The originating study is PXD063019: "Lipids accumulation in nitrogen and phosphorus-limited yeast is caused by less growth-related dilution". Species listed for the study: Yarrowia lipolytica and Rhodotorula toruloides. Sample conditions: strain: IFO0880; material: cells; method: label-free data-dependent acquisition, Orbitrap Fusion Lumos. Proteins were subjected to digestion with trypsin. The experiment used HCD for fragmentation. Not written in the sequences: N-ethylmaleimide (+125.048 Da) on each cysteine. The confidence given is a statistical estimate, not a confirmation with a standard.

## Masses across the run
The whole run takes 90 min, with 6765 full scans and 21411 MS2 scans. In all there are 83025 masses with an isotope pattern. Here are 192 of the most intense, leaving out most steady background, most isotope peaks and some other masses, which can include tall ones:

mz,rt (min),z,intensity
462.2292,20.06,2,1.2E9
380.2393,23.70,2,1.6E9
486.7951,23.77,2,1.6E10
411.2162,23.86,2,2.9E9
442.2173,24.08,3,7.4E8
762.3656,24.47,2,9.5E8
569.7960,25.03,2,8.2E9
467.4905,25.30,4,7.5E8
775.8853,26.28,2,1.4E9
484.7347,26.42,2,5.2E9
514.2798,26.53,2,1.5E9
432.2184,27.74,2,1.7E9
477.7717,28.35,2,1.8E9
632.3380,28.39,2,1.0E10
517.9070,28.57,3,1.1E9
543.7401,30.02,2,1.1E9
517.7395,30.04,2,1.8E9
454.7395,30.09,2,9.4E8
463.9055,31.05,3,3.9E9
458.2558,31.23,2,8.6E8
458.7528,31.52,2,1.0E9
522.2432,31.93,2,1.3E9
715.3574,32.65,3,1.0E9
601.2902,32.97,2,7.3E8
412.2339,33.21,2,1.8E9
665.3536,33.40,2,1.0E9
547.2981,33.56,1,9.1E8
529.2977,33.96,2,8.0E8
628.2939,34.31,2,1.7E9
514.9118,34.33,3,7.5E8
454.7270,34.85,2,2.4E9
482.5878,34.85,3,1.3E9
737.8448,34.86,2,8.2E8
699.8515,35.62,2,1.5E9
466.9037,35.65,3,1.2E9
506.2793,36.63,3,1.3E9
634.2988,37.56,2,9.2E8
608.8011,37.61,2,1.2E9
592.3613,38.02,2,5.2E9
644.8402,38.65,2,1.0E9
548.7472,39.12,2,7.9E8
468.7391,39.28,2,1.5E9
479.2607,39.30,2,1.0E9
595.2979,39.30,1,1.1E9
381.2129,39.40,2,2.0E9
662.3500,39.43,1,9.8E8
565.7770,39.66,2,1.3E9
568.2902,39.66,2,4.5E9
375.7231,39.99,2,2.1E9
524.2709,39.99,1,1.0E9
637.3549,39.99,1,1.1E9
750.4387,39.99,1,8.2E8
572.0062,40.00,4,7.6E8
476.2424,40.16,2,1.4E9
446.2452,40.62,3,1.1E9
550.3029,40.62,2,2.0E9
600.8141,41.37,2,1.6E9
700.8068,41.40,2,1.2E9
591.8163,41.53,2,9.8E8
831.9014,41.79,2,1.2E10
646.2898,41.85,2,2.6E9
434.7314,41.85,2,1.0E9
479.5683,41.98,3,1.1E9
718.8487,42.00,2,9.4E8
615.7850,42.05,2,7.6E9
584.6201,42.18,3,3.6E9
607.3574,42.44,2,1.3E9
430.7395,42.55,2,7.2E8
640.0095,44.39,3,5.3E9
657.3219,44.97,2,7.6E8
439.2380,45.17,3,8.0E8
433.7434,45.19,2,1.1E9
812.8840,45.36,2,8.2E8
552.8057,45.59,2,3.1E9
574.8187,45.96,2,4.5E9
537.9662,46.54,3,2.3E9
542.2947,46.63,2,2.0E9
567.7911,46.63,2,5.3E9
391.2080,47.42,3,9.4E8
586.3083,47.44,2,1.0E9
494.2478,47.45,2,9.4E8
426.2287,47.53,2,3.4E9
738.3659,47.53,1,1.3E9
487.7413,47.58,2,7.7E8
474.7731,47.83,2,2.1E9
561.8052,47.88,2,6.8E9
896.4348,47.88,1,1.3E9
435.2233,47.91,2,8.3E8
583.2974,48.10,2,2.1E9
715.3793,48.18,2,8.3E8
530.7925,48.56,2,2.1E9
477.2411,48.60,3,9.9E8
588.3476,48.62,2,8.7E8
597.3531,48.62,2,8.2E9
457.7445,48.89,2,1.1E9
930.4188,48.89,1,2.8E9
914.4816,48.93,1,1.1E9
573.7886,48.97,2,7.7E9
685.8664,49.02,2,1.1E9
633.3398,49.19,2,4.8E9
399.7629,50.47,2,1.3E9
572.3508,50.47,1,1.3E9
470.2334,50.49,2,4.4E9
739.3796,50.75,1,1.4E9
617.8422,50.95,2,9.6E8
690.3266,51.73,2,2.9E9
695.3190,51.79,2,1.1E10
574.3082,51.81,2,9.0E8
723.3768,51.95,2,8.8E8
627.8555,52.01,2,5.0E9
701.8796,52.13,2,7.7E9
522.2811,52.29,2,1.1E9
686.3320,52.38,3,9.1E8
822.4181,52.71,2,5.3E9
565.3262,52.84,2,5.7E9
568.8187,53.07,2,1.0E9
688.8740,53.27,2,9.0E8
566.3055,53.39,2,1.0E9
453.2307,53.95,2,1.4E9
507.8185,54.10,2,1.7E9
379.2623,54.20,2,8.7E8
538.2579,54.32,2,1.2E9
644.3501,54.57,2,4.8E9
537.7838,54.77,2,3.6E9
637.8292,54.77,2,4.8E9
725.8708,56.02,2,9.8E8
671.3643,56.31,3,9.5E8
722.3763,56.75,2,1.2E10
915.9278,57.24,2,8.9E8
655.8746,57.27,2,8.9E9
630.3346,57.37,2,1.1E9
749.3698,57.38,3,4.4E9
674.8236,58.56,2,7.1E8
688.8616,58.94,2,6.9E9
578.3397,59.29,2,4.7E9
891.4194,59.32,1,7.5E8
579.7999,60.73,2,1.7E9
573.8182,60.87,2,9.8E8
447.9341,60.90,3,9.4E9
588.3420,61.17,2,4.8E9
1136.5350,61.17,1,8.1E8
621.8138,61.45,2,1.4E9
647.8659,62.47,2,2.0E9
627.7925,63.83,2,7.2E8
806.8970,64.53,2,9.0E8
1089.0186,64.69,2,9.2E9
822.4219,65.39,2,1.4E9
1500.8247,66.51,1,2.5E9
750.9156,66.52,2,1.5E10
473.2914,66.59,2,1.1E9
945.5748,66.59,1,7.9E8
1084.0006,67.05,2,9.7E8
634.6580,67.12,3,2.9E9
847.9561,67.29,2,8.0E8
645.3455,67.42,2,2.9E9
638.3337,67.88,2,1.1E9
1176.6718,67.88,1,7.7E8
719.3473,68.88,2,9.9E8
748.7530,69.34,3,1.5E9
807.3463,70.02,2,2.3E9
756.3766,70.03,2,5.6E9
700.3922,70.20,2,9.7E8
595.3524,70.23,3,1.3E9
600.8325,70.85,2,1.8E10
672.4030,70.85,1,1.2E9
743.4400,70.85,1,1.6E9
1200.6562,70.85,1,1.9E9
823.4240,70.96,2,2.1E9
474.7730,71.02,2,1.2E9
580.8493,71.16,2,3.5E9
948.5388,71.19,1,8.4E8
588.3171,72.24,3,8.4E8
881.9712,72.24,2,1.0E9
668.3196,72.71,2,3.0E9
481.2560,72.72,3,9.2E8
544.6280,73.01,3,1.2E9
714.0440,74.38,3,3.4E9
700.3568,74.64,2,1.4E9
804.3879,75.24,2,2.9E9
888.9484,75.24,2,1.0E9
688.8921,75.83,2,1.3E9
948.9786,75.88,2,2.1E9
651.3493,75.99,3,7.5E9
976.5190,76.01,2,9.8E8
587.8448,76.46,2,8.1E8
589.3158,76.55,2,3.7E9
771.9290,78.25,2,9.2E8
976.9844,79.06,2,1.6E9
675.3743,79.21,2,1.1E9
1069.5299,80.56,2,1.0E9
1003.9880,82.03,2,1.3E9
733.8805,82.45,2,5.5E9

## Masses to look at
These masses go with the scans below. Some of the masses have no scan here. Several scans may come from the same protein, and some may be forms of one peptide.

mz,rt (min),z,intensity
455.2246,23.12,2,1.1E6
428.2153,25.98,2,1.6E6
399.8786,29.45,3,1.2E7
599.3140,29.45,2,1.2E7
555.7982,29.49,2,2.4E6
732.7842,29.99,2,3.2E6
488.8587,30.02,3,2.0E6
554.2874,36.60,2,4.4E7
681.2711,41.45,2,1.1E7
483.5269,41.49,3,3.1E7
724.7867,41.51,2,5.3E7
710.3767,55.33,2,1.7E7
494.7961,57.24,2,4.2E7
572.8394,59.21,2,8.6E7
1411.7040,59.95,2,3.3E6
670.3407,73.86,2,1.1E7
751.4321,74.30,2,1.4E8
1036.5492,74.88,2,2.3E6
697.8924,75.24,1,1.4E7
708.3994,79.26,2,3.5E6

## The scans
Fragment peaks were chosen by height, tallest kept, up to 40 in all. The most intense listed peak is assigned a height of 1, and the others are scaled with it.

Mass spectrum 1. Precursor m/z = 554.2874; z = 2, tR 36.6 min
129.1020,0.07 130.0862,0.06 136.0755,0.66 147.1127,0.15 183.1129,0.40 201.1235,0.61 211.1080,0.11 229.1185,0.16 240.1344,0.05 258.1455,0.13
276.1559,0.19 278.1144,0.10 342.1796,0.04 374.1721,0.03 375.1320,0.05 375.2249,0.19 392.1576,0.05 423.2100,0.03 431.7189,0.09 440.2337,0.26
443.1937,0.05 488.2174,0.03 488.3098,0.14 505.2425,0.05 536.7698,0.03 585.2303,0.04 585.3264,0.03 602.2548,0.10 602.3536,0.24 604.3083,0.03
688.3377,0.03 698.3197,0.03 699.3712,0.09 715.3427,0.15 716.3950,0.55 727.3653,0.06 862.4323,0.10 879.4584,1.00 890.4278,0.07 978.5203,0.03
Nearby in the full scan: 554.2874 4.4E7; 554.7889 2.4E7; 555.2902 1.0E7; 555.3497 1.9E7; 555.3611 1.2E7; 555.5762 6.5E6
Peptide call: EVYNNLVEK - very strong, 99%
Fragment matches:
129.1020,y(1)-18
130.0862,y(1)-17
136.0755,Y immonium
147.1127,y(1)
201.1235,a(2)
211.1080,b(2)-18
229.1185,b(2)
258.1455,y(2)-18
276.1559,y(2)
278.1144,internal YN
342.1796,internal NNL
374.1721,b(3)-18
375.2249,y(3)
392.1576,internal YNN
431.7189,y(7)-17^2
440.2337,y(7)^2
488.2174,b(4)-18
488.3098,y(4)
505.2425,internal YNNL
585.3264,y(5)-17
602.2548,b(5)-18
602.3536,y(5)
699.3712,y(6)-17
715.3427,b(6)-18
716.3950,y(6)
862.4323,y(7)-17
879.4584,y(7)
978.5203,y(8)

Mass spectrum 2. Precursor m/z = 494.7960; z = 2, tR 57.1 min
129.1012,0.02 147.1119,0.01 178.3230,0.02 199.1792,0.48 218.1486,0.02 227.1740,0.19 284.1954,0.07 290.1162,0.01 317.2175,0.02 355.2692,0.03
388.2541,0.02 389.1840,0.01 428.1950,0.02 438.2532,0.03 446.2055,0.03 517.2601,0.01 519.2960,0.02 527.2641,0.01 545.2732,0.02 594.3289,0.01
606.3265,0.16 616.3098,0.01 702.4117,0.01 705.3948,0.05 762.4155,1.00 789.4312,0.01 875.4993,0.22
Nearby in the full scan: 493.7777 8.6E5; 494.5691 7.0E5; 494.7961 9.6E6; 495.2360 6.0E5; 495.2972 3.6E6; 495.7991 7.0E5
Peptide call: ILGVSMAVAK - very strong, 99%
Fragment matches:
129.1012,y(1)-18
147.1119,y(1)
199.1792,a(2)
218.1486,y(2)
227.1740,b(2)
284.1954,b(3)
290.1162,internal SMA
317.2175,y(3)
388.2541,y(4)
389.1840,internal VSMA
438.2532,y(9)^2
519.2960,y(5)
606.3265,y(6)
705.3948,y(7)
762.4155,y(8)
875.4993,y(9)

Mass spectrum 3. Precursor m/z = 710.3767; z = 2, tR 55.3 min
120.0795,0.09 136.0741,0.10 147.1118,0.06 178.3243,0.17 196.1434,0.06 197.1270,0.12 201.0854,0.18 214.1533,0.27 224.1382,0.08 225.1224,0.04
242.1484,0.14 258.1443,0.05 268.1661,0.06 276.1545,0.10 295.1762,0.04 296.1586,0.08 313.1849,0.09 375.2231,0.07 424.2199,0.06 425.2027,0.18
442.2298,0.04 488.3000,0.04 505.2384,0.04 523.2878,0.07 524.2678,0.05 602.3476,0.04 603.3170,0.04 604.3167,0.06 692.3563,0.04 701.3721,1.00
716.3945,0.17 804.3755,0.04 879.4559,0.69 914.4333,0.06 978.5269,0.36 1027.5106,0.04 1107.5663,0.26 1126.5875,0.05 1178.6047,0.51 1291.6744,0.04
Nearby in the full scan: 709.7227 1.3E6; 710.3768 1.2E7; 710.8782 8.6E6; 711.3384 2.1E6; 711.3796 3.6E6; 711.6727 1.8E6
Compared with scan 1, this peptide measures about 312.18 Da heavier. Recurring here: that scan's y(1), y(2), y(3), y(4), y(5), y(6), y(7) and y(8).
Peptide call: QLAEVYNNLVEK - very strong, 99%
Fragment matches:
136.0741,Y immonium
147.1118,y(1)
201.0854,internal AE
214.1533,a(2)
224.1382,b(2)-18
225.1224,b(2)-17
242.1484,b(2)
258.1443,y(2)-18
276.1545,y(2)
295.1762,b(3)-18
296.1586,b(3)-17
313.1849,b(3)
375.2231,y(3)
424.2199,b(4)-18
425.2027,b(4)-17
442.2298,b(4)
488.3000,y(4)
505.2384,internal YNNL
523.2878,b(5)-18
524.2678,b(5)-17
602.3476,y(5)
701.3721,precursor-18^2
716.3945,y(6)
879.4559,y(7)
914.4333,b(8)-18
978.5269,y(8)
1027.5106,b(9)-18
1107.5663,y(9)
1126.5875,b(10)-18
1178.6047,y(10)
1291.6744,y(11)

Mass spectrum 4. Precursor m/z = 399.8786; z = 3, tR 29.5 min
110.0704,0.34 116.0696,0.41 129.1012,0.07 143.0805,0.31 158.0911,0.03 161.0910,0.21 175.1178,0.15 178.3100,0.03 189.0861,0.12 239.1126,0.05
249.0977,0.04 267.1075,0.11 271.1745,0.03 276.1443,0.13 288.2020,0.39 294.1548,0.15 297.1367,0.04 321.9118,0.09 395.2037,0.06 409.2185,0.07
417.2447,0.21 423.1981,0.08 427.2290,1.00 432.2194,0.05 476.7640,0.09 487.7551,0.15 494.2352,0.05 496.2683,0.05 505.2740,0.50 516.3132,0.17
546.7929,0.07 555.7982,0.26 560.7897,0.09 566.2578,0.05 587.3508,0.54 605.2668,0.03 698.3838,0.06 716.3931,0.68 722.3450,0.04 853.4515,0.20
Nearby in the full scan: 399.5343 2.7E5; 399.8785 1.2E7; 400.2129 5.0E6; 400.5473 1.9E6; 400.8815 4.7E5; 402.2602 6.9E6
Peptide call: STGVHEAVELR - very strong, 99%
Fragment matches:
110.0704,H immonium
158.0911,y(1)-17
161.0910,a(2)
175.1178,y(1)
189.0861,b(2)
239.1126,internal HE-28
249.0977,internal HE-18
267.1075,internal HE
271.1745,y(2)-17
288.2020,y(2)
294.1548,internal GVH
297.1367,b(6)-18^2
395.2037,internal TGVH
417.2447,y(3)
423.1981,internal GVHE
427.2290,y(7)^2
476.7640,y(8)^2
496.2683,y(9)-18^2
505.2740,y(9)^2
516.3132,y(4)
546.7929,y(10)-18^2
555.7982,y(10)^2
587.3508,y(5)
698.3838,y(6)-18
716.3931,y(6)
853.4515,y(7)

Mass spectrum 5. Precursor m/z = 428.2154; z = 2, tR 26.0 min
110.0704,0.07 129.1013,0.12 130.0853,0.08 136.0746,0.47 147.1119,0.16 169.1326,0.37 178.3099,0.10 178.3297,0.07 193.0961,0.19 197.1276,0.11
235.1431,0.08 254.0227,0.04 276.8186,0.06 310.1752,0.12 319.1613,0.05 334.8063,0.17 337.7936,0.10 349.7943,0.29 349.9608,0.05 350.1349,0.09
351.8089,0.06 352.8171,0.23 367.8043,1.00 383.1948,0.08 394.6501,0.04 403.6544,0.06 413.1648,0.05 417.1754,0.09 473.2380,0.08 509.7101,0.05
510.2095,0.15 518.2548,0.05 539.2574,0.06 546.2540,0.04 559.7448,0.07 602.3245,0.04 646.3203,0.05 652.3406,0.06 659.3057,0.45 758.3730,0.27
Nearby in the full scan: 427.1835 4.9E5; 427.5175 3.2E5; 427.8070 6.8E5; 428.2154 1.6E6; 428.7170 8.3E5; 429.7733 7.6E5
Peptide call: PVADYYK - very strong, 98%
Fragment matches:
129.1013,y(1)-18
130.0853,y(1)-17
136.0746,Y immonium
147.1119,y(1)
169.1326,a(2)
197.1276,b(2)
310.1752,y(2)
350.1349,internal ADY
383.1948,b(4)
473.2380,y(3)
546.2540,b(5)
659.3057,y(5)
758.3730,y(6)

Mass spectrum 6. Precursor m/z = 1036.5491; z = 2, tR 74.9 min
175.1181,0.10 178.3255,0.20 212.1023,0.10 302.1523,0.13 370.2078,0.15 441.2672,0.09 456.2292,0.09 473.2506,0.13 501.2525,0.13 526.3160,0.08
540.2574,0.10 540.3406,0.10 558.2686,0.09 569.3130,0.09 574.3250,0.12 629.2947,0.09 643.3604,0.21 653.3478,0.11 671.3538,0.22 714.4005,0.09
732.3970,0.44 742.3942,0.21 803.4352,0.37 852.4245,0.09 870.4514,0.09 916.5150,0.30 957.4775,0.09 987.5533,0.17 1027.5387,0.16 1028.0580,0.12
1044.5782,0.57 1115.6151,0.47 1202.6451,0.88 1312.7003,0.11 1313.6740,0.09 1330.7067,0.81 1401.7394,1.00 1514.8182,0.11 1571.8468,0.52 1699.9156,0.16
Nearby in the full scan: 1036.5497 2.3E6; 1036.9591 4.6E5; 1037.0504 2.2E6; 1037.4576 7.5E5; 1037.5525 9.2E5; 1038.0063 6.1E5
Peptide call: MGLAGAGLAQSAGALAGTANTLR - very strong, 99%
Fragment matches:
175.1181,y(1)
302.1523,b(3)
370.2078,internal GLAQ
473.2506,a(6)
501.2525,b(6)
540.2574,b(7)-18
558.2686,b(7)
574.3250,y(5)
643.3604,a(8)
653.3478,b(8)-18
671.3538,b(8)
732.3970,y(7)
742.3942,b(9)
803.4352,y(8)
870.4514,b(10)
916.5150,y(9)
957.4775,b(11)
987.5533,y(10)
1027.5387,precursor-18^2
1044.5782,y(11)
1115.6151,y(12)
1202.6451,y(13)
1312.7003,y(14)-18
1313.6740,y(14)-17
1330.7067,y(14)
1401.7394,y(15)
1514.8182,y(16)
1571.8468,y(17)
1699.9156,y(19)

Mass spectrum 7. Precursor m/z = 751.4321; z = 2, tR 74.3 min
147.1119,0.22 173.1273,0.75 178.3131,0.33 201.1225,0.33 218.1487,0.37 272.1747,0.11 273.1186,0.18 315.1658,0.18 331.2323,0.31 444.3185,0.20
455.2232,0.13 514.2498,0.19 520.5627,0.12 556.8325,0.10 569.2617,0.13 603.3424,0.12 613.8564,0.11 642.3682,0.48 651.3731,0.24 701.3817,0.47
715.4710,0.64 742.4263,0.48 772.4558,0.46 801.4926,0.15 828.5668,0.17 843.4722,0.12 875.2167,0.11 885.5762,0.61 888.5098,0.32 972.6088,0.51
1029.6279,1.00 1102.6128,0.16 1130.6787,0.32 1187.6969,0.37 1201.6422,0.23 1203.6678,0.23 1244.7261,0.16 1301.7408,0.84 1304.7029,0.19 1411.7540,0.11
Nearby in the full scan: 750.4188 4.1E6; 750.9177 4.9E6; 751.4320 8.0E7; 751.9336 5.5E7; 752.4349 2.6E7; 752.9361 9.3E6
Peptide call: SLGGGTGSGLGTLLLAK - very strong, 99%
Fragment matches:
147.1119,y(1)
173.1273,a(2)
201.1225,b(2)
218.1487,y(2)
273.1186,internal GGGT
315.1658,b(4)
331.2323,y(3)
444.3185,y(4)
455.2232,b(6)-18
556.8325,y(12)-18^2
613.8564,y(14)-18^2
642.3682,y(15)-18^2
651.3731,y(15)^2
715.4710,y(7)
742.4263,precursor-18^2
885.5762,y(9)
972.6088,y(10)
1029.6279,y(11)
1130.6787,y(12)
1187.6969,y(13)
1244.7261,y(14)
1301.7408,y(15)

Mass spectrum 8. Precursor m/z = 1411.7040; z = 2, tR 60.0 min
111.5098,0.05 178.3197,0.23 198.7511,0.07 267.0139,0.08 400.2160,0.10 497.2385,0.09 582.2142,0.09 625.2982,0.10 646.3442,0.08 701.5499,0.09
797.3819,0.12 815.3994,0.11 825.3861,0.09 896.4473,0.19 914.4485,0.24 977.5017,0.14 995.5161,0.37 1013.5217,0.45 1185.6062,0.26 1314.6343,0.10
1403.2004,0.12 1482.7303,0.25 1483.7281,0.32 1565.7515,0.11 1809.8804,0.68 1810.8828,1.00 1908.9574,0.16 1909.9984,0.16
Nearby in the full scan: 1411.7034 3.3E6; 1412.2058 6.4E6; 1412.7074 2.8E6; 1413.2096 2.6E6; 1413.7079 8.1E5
Peptide call: ASIGAGETQVVPETPAEPAGTAEAEAAAVK - weak, 60%
Fragment matches:
400.2160,b(5)
797.3819,b(9)-18
815.3994,b(9)
896.4473,b(10)-18
914.4485,b(10)
995.5161,b(11)-18
1013.5217,b(11)
1185.6062,y(13)
1314.6343,y(14)
1403.2004,precursor-17^2
1482.7303,y(16)
1483.7281,y(16)+i
1565.7515,y(17)-18
1809.8804,y(19)
1810.8828,y(19)+i
1908.9574,y(20)

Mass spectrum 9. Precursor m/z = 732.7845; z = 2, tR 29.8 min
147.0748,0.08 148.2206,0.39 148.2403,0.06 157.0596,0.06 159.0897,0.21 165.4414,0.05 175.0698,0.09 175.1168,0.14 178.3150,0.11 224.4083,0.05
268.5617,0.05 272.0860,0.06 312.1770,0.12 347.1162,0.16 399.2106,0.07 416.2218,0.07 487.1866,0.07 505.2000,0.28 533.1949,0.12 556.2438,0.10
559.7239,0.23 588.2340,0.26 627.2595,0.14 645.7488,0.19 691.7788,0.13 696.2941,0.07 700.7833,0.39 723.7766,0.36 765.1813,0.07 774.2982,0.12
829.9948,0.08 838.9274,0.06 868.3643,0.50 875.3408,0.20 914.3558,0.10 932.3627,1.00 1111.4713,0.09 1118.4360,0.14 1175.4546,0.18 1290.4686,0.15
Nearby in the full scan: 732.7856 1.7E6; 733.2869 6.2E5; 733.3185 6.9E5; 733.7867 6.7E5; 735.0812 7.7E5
Peptide call: SSDGWGTM(ox)CSHR - very strong, 99%
Fragment matches:
147.0748,a(2)
157.0596,b(2)-18
159.0897,W immonium
175.0698,b(2)
175.1168,y(1)
272.0860,b(3)-18
312.1770,y(2)
347.1162,b(4)
399.2106,y(3)
505.2000,a(5)
533.1949,b(5)
559.7239,y(8)^2
588.2340,y(9)^2
627.2595,y(4)
645.7488,y(10)^2
700.7833,precursor-64^2
723.7766,precursor-18^2
774.2982,y(5)
868.3643,y(7)-64
875.3408,y(6)
914.3558,y(7)-18
932.3627,y(7)
1111.4713,y(9)-64
1118.4360,y(8)
1175.4546,y(9)
1290.4686,y(10)

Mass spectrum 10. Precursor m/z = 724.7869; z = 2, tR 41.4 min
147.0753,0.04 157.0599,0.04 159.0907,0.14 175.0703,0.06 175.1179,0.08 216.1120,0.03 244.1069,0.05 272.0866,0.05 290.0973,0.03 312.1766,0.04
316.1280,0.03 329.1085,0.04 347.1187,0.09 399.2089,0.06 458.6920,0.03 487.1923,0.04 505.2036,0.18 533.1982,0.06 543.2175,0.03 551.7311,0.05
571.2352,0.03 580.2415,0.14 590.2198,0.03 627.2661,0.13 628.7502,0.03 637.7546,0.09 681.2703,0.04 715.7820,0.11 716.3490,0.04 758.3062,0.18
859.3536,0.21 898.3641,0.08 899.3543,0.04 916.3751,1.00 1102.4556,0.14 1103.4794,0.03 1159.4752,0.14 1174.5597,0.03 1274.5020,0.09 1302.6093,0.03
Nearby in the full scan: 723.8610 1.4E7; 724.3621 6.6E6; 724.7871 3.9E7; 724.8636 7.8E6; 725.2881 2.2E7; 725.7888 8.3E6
Against scan 9, the neutral mass is about 16.00 Da lighter. Recurring here: scan 9's b(2), b(4), b(5), y(1), y(2), y(3) and y(4). Moved by the same mass, divided by the ion's charge: that scan's y(5) to 758.3062, y(6) to 859.3536, y(7) to 916.3751, y(8) to 1102.4556, y(8)^2 to 551.7311.
Peptide call: SSDGWGTMCSHR - very strong, 99%
Fragment matches:
147.0753,a(2)
157.0599,b(2)-18
159.0907,W immonium
175.0703,b(2)
175.1179,y(1)
216.1120,internal GW-28
244.1069,internal GW
272.0866,b(3)-18
290.0973,b(3)
312.1766,y(2)
329.1085,b(4)-18
347.1187,b(4)
399.2089,y(3)
458.6920,y(7)^2
505.2036,a(5)
533.1982,b(5)
543.2175,y(8)-17^2
551.7311,y(8)^2
571.2352,y(9)-18^2
580.2415,y(9)^2
590.2198,b(6)
627.2661,y(4)
628.7502,y(10)-18^2
637.7546,y(10)^2
681.2703,y(11)^2
715.7820,precursor-18^2
758.3062,y(5)
859.3536,y(6)
898.3641,y(7)-18
899.3543,y(7)-17
916.3751,y(7)
1102.4556,y(8)
1159.4752,y(9)
1274.5020,y(10)

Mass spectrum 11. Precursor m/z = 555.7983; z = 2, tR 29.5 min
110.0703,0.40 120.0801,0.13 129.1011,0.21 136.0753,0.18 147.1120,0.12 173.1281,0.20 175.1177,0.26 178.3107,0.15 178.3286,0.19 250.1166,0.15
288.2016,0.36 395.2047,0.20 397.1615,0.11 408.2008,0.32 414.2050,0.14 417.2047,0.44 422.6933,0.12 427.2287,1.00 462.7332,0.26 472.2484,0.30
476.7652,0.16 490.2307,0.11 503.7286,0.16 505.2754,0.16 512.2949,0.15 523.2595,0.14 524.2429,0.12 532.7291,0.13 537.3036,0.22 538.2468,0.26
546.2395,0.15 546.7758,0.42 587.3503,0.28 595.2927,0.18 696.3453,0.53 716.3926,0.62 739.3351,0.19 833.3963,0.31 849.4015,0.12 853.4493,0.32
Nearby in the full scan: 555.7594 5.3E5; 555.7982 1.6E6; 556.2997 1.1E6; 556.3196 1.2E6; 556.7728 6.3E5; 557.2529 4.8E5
Against scan 4, this peptide measures about 87.03 Da lighter. Recurring here: scan 4's y(1), y(2), y(5), y(6), y(7), y(7)^2, y(8)^2 and y(9)^2.
Peptide call: TGVHEAVELR - very strong, 99%
Fragment matches:
110.0703,H immonium
175.1177,y(1)
288.2016,y(2)
395.2047,b(4)
427.2287,y(7)^2
476.7652,y(8)^2
505.2754,y(9)^2
524.2429,b(5)
587.3503,y(5)
595.2927,b(6)
716.3926,y(6)
853.4493,y(7)

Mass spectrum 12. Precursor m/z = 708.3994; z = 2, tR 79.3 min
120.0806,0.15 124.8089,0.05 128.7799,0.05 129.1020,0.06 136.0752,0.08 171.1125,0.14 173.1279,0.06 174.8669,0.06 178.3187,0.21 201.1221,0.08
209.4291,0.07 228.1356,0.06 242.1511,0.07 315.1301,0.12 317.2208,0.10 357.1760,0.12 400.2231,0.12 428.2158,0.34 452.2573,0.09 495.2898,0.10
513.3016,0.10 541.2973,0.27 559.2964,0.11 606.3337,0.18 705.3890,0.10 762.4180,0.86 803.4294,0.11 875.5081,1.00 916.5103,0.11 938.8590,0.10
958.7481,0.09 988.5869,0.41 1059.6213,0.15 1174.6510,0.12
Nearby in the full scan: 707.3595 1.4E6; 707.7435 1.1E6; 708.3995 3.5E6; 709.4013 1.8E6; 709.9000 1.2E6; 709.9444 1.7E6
Compared with scan 2, the neutral mass is about 427.21 Da heavier. Shared peaks include that scan's y(3), y(6), y(7), y(8) and y(9).
Peptide call: LGAN(deam)AILGVSMAVAK - very strong, 99%
Fragment matches:
129.1020,y(1)-18
171.1125,b(2)
201.1221,y(2)-17
242.1511,b(3)
315.1301,internal GAN(deam)A
317.2208,y(3)
357.1760,b(4)
428.2158,b(5)
513.3016,a(6)
541.2973,b(6)
606.3337,y(6)
705.3890,y(7)
762.4180,y(8)
875.5081,y(9)
988.5869,y(10)
1059.6213,y(11)
1174.6510,y(12)

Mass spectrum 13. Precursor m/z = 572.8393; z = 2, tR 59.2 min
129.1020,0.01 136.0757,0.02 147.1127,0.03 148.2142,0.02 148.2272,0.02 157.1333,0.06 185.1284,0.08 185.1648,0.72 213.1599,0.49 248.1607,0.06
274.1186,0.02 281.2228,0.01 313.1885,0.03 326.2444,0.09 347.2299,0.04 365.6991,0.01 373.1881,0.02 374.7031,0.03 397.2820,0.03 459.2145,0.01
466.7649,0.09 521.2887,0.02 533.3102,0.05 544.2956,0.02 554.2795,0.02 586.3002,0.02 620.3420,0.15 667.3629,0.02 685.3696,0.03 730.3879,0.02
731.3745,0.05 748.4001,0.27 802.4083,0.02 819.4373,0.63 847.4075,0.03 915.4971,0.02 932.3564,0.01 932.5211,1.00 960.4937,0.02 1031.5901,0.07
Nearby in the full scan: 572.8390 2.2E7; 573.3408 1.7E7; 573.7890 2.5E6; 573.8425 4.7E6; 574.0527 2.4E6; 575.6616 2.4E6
Peptide call: LVIAQSWVTK - very strong, 99%
Fragment matches:
129.1020,y(1)-18
147.1127,y(1)
157.1333,internal IA-28
185.1284,internal IA
185.1648,a(2)
213.1599,b(2)
248.1607,y(2)
274.1186,internal SW
313.1885,internal IAQ
326.2444,b(3)
347.2299,y(3)
365.6991,y(6)-18^2
373.1881,internal SWV
374.7031,y(6)^2
397.2820,b(4)
466.7649,y(8)^2
533.3102,y(4)
620.3420,y(5)
730.3879,y(6)-18
731.3745,y(6)-17
748.4001,y(6)
802.4083,y(7)-17
819.4373,y(7)
915.4971,y(8)-17
932.5211,y(8)
1031.5901,y(9)

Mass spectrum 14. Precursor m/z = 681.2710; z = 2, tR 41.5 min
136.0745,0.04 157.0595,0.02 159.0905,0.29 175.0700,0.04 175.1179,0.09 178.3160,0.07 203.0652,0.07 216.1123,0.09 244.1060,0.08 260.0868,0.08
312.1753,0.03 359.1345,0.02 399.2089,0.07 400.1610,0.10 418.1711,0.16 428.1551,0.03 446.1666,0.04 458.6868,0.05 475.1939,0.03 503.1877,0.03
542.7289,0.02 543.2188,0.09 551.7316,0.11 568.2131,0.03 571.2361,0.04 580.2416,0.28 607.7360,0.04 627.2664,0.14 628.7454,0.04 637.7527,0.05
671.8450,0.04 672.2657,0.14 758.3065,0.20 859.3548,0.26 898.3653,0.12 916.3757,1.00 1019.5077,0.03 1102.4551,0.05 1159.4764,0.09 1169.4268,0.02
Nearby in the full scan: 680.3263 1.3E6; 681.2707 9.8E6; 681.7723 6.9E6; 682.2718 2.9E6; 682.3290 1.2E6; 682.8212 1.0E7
Relative to scan 10, the neutral mass is about 87.03 Da lighter. Shared peaks include scan 10's y(6), y(7), y(7)^2, y(8), y(8)^2, y(9), y(9)^2 and y(10)^2. Shifted by that mass: scan 10's b(3) to 203.0652 (b(2) here), b(4) to 260.0868 (b(3) here), b(5) to 446.1666 (b(4) here), b(6) to 503.1877 (b(5) here).
Peptide call: SDGWGTMCSHR - very strong, 99%
Fragment matches:
159.0905,W immonium
175.0700,a(2)
175.1179,y(1)
203.0652,b(2)
216.1123,internal GW-28
244.1060,internal GW
260.0868,b(3)
312.1753,y(2)
359.1345,internal DGW
399.2089,y(3)
418.1711,a(4)
428.1551,b(4)-18
446.1666,b(4)
458.6868,y(7)^2
475.1939,a(5)
503.1877,b(5)
542.7289,y(8)-18^2
543.2188,y(8)-17^2
551.7316,y(8)^2
571.2361,y(9)-18^2
580.2416,y(9)^2
627.2664,y(4)
628.7454,y(10)-18^2
637.7527,y(10)^2
672.2657,precursor-18^2
758.3065,y(5)
859.3548,y(6)
898.3653,y(7)-18
916.3757,y(7)
1102.4551,y(8)
1159.4764,y(9)

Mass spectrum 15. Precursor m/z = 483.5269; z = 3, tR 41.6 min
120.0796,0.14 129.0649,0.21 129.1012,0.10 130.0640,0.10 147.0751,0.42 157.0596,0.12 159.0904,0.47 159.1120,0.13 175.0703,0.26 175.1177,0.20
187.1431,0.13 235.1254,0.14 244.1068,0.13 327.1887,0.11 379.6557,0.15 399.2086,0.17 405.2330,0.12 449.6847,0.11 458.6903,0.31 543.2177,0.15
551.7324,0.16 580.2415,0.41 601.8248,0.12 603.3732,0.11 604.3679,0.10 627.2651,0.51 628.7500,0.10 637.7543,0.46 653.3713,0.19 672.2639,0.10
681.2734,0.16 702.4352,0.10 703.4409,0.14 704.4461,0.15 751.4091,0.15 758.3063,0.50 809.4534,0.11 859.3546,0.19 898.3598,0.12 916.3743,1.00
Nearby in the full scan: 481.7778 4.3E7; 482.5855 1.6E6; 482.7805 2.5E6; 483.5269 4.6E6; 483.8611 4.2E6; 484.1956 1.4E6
The same neutral mass as scan 10, at another charge and at about the same time. Recurring here: that scan's y(5), y(6), y(7), y(7)^2, y(8)^2, y(9)^2, y(10)^2 and y(11)^2.
Peptide call: SSDGWGTMCSHR - very strong, 99%
Fragment matches:
147.0751,a(2)
157.0596,b(2)-18
159.0904,W immonium
175.0703,b(2)
175.1177,y(1)
244.1068,internal GW
379.6557,y(5)^2
399.2086,y(3)
449.6847,y(7)-18^2
458.6903,y(7)^2
543.2177,y(8)-17^2
551.7324,y(8)^2
580.2415,y(9)^2
627.2651,y(4)
628.7500,y(10)-18^2
637.7543,y(10)^2
672.2639,y(11)-18^2
681.2734,y(11)^2
758.3063,y(5)
859.3546,y(6)
898.3598,y(7)-18
916.3743,y(7)

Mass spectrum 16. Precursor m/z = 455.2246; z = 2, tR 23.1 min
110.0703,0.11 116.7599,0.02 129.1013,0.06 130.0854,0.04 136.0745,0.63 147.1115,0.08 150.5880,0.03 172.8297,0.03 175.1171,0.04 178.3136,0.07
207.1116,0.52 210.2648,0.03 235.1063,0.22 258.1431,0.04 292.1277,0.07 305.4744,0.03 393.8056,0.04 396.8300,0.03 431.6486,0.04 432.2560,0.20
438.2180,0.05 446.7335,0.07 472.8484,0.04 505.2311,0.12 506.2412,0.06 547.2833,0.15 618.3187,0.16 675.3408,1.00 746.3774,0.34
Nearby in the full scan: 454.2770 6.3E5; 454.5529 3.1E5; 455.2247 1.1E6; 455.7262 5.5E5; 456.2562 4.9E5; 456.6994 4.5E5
Peptide call: YAGADGLSR - very strong, 99%
Fragment matches:
136.0745,Y immonium
175.1171,y(1)
207.1116,a(2)
235.1063,b(2)
258.1431,internal GLS
292.1277,b(3)
432.2560,y(4)
547.2833,y(5)
618.3187,y(6)
675.3408,y(7)
746.3774,y(8)

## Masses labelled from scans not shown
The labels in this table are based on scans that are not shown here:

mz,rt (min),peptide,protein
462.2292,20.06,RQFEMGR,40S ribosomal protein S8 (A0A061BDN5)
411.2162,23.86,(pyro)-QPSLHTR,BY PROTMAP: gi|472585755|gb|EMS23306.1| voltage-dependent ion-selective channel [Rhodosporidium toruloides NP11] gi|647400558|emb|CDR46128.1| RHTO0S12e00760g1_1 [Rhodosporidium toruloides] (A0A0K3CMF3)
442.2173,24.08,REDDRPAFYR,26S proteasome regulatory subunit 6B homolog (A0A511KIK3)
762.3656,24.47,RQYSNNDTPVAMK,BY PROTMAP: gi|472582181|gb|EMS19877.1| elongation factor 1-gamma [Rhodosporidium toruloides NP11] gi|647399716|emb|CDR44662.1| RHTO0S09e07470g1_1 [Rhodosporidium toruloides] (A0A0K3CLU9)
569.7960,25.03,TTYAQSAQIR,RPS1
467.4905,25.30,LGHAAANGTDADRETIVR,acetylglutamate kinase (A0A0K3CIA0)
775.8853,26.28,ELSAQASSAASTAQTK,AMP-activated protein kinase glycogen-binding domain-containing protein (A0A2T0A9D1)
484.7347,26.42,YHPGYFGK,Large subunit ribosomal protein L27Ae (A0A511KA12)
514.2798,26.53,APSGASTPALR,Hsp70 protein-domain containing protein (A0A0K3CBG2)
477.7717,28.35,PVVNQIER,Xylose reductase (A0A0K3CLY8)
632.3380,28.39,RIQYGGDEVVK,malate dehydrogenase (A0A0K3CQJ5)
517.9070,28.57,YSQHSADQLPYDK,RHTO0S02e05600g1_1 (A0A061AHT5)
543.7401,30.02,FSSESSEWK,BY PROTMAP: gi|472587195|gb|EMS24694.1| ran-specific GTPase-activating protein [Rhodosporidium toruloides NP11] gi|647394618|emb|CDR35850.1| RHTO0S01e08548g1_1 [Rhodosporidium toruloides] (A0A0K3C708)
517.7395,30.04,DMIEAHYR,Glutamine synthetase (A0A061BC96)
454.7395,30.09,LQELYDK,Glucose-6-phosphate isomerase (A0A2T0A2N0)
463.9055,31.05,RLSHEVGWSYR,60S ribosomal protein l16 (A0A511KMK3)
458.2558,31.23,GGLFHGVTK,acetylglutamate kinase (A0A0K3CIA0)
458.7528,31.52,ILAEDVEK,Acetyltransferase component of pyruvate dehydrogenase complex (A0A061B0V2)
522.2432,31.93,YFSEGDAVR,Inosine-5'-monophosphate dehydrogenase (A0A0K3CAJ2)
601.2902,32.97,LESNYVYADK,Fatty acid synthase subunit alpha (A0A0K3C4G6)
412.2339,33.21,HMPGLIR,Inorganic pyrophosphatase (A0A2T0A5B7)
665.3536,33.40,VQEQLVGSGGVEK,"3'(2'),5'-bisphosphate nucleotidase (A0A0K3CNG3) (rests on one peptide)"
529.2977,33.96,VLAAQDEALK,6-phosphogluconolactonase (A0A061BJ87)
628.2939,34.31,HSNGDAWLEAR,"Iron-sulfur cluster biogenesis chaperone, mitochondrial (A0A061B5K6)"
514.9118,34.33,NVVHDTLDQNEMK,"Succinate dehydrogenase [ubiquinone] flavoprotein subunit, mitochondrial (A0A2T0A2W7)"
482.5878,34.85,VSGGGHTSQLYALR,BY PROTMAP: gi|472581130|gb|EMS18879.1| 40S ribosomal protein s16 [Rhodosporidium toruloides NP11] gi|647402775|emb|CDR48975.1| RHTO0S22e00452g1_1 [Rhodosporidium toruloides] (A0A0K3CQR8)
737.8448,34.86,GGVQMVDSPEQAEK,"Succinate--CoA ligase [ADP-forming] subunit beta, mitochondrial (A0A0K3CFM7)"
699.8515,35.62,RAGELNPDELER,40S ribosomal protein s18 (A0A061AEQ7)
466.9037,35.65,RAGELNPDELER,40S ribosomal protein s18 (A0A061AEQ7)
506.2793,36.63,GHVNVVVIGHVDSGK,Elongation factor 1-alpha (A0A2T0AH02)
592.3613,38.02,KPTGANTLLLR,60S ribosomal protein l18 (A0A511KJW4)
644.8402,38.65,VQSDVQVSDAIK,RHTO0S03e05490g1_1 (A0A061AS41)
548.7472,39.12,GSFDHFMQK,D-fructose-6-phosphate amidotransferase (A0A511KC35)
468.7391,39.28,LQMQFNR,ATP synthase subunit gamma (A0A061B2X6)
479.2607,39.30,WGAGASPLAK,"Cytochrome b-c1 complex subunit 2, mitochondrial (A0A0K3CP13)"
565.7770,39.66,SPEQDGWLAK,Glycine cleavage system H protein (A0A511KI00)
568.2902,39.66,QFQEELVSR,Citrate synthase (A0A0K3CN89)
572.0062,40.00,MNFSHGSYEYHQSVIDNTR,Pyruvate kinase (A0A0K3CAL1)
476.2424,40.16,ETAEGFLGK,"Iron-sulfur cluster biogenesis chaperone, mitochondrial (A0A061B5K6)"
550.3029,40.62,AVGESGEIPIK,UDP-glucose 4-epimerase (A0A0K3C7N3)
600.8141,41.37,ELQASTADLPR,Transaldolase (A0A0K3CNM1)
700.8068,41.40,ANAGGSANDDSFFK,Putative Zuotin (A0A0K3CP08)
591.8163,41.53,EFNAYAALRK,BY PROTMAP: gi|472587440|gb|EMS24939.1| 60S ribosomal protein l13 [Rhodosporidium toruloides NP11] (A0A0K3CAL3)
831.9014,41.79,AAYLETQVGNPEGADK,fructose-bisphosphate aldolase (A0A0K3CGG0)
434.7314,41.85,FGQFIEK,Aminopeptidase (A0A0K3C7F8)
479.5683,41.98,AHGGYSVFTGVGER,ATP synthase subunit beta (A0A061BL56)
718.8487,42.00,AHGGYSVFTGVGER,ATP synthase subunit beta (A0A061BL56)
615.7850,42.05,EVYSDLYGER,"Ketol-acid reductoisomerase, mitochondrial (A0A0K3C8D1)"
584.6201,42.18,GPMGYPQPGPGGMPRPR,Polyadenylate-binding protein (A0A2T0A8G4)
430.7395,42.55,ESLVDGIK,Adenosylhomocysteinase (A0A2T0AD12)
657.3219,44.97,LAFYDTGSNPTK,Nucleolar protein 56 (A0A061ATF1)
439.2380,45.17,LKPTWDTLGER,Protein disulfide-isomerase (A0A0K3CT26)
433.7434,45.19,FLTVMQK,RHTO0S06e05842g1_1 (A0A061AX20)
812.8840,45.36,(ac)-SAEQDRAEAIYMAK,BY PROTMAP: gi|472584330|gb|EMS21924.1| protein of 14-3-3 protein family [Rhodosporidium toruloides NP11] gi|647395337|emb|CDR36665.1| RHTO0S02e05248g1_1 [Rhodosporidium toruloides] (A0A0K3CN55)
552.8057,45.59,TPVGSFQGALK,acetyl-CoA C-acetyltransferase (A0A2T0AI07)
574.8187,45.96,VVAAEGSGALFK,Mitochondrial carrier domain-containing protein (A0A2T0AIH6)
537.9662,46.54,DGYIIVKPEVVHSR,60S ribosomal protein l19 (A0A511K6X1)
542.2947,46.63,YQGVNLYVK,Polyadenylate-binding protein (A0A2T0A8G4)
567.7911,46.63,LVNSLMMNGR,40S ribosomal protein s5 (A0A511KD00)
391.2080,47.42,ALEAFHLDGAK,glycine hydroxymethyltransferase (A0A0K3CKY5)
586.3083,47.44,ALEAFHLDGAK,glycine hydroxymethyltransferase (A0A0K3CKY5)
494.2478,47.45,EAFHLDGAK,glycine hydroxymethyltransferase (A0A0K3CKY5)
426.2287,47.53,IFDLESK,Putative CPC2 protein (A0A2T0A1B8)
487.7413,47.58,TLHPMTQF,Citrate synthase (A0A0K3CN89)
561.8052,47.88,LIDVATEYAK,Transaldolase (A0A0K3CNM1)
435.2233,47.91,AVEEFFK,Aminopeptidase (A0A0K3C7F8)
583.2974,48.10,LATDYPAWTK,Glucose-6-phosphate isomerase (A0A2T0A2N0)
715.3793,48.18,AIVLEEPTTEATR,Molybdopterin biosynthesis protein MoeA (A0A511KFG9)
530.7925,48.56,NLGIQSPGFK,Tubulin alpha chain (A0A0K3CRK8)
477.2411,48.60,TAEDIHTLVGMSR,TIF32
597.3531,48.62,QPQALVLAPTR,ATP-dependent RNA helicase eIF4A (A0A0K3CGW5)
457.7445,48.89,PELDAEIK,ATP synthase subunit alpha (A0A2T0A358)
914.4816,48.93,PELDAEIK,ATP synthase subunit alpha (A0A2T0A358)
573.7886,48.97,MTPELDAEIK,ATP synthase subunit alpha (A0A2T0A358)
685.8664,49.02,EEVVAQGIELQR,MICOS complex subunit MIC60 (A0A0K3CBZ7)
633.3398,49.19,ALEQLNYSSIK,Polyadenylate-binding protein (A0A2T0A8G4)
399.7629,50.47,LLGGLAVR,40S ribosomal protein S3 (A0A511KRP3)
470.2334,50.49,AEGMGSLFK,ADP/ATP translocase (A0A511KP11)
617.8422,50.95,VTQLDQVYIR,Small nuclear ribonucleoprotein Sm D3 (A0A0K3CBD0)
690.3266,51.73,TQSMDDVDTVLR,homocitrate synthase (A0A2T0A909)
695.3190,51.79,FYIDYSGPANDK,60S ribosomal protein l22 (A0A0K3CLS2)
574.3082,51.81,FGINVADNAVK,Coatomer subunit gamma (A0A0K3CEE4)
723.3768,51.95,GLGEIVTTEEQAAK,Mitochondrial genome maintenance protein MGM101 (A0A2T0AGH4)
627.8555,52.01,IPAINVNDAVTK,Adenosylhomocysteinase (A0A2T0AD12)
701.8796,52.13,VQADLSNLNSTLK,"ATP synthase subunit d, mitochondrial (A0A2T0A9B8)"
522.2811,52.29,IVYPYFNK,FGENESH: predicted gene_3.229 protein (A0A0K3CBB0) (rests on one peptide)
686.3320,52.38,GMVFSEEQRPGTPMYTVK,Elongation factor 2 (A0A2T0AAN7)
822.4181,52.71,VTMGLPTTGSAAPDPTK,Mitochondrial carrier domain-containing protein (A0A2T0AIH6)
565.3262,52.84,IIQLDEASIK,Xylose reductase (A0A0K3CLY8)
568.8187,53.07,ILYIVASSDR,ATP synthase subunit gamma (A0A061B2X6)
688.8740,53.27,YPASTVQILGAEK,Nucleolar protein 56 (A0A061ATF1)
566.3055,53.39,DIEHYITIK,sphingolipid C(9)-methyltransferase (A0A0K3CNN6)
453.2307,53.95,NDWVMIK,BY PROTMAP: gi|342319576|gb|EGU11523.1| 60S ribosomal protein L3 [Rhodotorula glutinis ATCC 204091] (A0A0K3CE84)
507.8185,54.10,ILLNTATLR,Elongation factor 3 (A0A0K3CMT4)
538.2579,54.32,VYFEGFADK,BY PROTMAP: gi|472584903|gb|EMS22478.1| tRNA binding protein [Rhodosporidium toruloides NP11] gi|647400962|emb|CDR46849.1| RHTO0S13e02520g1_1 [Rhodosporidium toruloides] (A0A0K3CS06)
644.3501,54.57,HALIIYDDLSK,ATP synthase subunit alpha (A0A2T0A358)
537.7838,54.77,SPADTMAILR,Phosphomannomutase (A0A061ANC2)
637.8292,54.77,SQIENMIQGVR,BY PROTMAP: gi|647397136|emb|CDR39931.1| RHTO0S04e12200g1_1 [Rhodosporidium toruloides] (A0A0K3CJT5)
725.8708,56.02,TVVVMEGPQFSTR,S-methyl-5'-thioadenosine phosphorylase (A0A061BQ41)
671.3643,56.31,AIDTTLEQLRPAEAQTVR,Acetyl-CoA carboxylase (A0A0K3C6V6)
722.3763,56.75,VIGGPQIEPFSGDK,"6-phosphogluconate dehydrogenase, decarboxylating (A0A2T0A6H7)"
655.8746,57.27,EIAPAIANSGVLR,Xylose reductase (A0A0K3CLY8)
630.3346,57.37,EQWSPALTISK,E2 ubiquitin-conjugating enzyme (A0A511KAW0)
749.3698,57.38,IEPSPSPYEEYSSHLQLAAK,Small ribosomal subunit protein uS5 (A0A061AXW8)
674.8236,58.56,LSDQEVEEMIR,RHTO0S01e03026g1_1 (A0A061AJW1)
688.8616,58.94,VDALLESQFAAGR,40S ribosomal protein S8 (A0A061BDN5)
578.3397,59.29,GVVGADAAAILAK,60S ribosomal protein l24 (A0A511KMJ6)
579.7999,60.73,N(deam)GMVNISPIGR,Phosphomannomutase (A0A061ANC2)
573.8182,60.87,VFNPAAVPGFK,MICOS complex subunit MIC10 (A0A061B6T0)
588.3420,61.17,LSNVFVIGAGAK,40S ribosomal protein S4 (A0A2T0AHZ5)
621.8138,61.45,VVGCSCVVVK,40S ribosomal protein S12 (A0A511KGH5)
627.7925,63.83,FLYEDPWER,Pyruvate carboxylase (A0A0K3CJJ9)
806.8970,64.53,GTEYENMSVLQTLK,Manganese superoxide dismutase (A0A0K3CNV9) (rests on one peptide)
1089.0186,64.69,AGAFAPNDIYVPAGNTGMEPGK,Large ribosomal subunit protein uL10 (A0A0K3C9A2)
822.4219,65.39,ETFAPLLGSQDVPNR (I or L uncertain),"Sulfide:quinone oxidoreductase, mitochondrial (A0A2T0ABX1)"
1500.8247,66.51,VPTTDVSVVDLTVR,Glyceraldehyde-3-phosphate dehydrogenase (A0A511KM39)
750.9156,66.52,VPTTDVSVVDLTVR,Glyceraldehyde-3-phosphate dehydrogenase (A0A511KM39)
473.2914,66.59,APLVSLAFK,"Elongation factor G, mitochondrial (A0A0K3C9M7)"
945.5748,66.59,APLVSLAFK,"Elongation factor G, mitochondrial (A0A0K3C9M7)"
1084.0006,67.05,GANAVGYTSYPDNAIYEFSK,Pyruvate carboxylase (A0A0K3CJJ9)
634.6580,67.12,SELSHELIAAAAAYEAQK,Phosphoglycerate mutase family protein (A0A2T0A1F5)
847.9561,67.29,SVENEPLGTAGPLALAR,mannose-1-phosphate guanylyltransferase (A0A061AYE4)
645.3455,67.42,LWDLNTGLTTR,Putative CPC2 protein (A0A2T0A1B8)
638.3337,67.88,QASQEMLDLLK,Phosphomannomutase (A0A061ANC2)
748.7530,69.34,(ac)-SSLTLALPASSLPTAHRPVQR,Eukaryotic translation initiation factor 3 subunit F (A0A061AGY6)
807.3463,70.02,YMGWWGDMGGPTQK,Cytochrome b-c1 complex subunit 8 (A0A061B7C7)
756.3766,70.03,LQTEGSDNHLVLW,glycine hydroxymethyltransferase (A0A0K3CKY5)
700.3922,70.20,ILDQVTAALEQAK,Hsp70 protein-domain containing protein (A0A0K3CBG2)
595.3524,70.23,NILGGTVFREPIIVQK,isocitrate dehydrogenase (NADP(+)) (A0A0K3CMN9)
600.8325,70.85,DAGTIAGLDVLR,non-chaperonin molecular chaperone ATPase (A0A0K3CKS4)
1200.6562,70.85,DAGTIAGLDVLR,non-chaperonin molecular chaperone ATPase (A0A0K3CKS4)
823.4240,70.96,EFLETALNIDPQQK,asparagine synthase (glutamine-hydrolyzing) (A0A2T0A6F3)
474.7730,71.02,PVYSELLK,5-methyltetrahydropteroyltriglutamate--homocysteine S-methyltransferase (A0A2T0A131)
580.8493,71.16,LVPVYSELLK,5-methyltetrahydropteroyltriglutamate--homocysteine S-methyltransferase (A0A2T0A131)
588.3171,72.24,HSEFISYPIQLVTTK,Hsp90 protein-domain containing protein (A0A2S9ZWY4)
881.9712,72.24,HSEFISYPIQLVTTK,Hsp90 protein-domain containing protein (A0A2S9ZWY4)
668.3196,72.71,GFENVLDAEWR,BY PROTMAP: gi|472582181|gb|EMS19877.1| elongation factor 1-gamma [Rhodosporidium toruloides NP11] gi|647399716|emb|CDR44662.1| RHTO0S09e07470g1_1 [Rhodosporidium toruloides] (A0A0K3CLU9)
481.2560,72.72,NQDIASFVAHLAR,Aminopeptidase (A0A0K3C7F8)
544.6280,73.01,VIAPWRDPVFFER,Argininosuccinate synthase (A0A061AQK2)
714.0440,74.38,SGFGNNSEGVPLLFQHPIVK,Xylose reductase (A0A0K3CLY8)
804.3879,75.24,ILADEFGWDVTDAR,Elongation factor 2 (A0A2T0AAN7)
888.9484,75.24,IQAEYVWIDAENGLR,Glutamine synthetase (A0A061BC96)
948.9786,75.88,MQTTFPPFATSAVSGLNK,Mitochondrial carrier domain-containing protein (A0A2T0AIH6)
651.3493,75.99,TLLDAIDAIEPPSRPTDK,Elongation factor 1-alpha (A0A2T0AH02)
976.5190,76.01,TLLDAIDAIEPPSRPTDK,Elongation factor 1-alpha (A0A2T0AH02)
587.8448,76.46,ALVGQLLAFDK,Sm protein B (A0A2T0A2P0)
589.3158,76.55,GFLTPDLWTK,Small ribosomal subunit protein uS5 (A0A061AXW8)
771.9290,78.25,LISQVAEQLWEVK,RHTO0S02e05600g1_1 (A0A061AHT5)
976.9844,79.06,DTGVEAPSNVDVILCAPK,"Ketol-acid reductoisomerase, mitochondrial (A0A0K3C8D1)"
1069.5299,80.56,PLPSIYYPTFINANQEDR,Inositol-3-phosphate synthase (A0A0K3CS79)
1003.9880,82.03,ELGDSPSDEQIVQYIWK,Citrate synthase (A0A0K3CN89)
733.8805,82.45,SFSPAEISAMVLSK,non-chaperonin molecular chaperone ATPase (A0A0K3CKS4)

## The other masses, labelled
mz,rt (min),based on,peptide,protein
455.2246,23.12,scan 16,YAGADGLSR,phosphopyruvate hydratase (A0A2T0AIZ8)
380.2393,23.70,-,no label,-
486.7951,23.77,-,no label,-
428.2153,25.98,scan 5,PVADYYK,Adenylate kinase (A0A0K3CHK1)
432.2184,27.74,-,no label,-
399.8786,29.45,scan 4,STGVHEAVELR,phosphopyruvate hydratase (A0A2T0AIZ8)
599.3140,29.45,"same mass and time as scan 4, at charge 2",STGVHEAVELR,phosphopyruvate hydratase (A0A2T0AIZ8)
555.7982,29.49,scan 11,TGVHEAVELR,phosphopyruvate hydratase (A0A2T0AIZ8)
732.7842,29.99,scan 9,SSDGWGTM(ox)CSHR,phosphopyruvate hydratase (A0A2T0AIZ8)
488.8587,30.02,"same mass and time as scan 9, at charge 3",SSDGWGTM(ox)CSHR,phosphopyruvate hydratase (A0A2T0AIZ8)
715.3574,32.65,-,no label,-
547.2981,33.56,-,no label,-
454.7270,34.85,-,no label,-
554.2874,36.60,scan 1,EVYNNLVEK,phosphopyruvate hydratase (A0A2T0AIZ8)
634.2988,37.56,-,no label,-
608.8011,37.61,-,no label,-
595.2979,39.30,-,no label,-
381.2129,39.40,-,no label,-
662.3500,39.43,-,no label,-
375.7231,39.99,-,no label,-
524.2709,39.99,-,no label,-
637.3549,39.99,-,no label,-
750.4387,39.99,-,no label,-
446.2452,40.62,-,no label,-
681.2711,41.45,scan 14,SDGWGTMCSHR,phosphopyruvate hydratase (A0A2T0AIZ8)
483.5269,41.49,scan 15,SSDGWGTMCSHR,phosphopyruvate hydratase (A0A2T0AIZ8)
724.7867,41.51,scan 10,SSDGWGTMCSHR,phosphopyruvate hydratase (A0A2T0AIZ8)
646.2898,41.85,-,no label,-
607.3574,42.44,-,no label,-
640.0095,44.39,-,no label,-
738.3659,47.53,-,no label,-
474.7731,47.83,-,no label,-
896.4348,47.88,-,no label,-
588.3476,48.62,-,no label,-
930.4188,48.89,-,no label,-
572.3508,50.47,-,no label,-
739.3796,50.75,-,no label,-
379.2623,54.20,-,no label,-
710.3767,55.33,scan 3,QLAEVYNNLVEK,phosphopyruvate hydratase (A0A2T0AIZ8)
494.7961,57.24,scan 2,ILGVSMAVAK,phosphopyruvate hydratase (A0A2T0AIZ8)
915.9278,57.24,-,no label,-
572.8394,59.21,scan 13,LVIAQSWVTK,50S ribosomal protein L22 (A0A0K3CLZ4)
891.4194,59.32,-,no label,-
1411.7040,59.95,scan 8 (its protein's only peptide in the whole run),ASIGAGETQVVPETPAEPAGTAEAEAAAVK (uncertain),"Uncharacterized protein (A0A0K3CKY4), if the peptide is right (rests on one peptide)"
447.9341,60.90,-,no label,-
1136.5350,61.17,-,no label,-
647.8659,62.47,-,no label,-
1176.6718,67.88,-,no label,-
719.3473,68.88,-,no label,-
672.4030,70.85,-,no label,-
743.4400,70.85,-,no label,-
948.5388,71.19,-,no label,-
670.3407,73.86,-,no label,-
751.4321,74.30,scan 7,SLGGGTGSGLGTLLLAK,Tubulin beta chain (A0A061AWI8)
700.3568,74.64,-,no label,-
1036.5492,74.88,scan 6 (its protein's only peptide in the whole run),MGLAGAGLAQSAGALAGTANTLR,MYB protein (A0A2T0A063) (rests on one peptide)
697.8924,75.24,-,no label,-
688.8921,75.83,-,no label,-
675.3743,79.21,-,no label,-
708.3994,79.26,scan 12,LGAN(deam)AILGVSMAVAK,phosphopyruvate hydratase (A0A2T0AIZ8)

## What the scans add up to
- Scans 1, 2, 3, 4, 9, 10, 11, 12, 14, 15 and 16: 9 peptides of phosphopyruvate hydratase (AAT19DRAFT_9037, A0A2T0AIZ8). These scans cover residues 67-77, 133-147, 304-315, 390-401 and 455-463 of its 473 residues.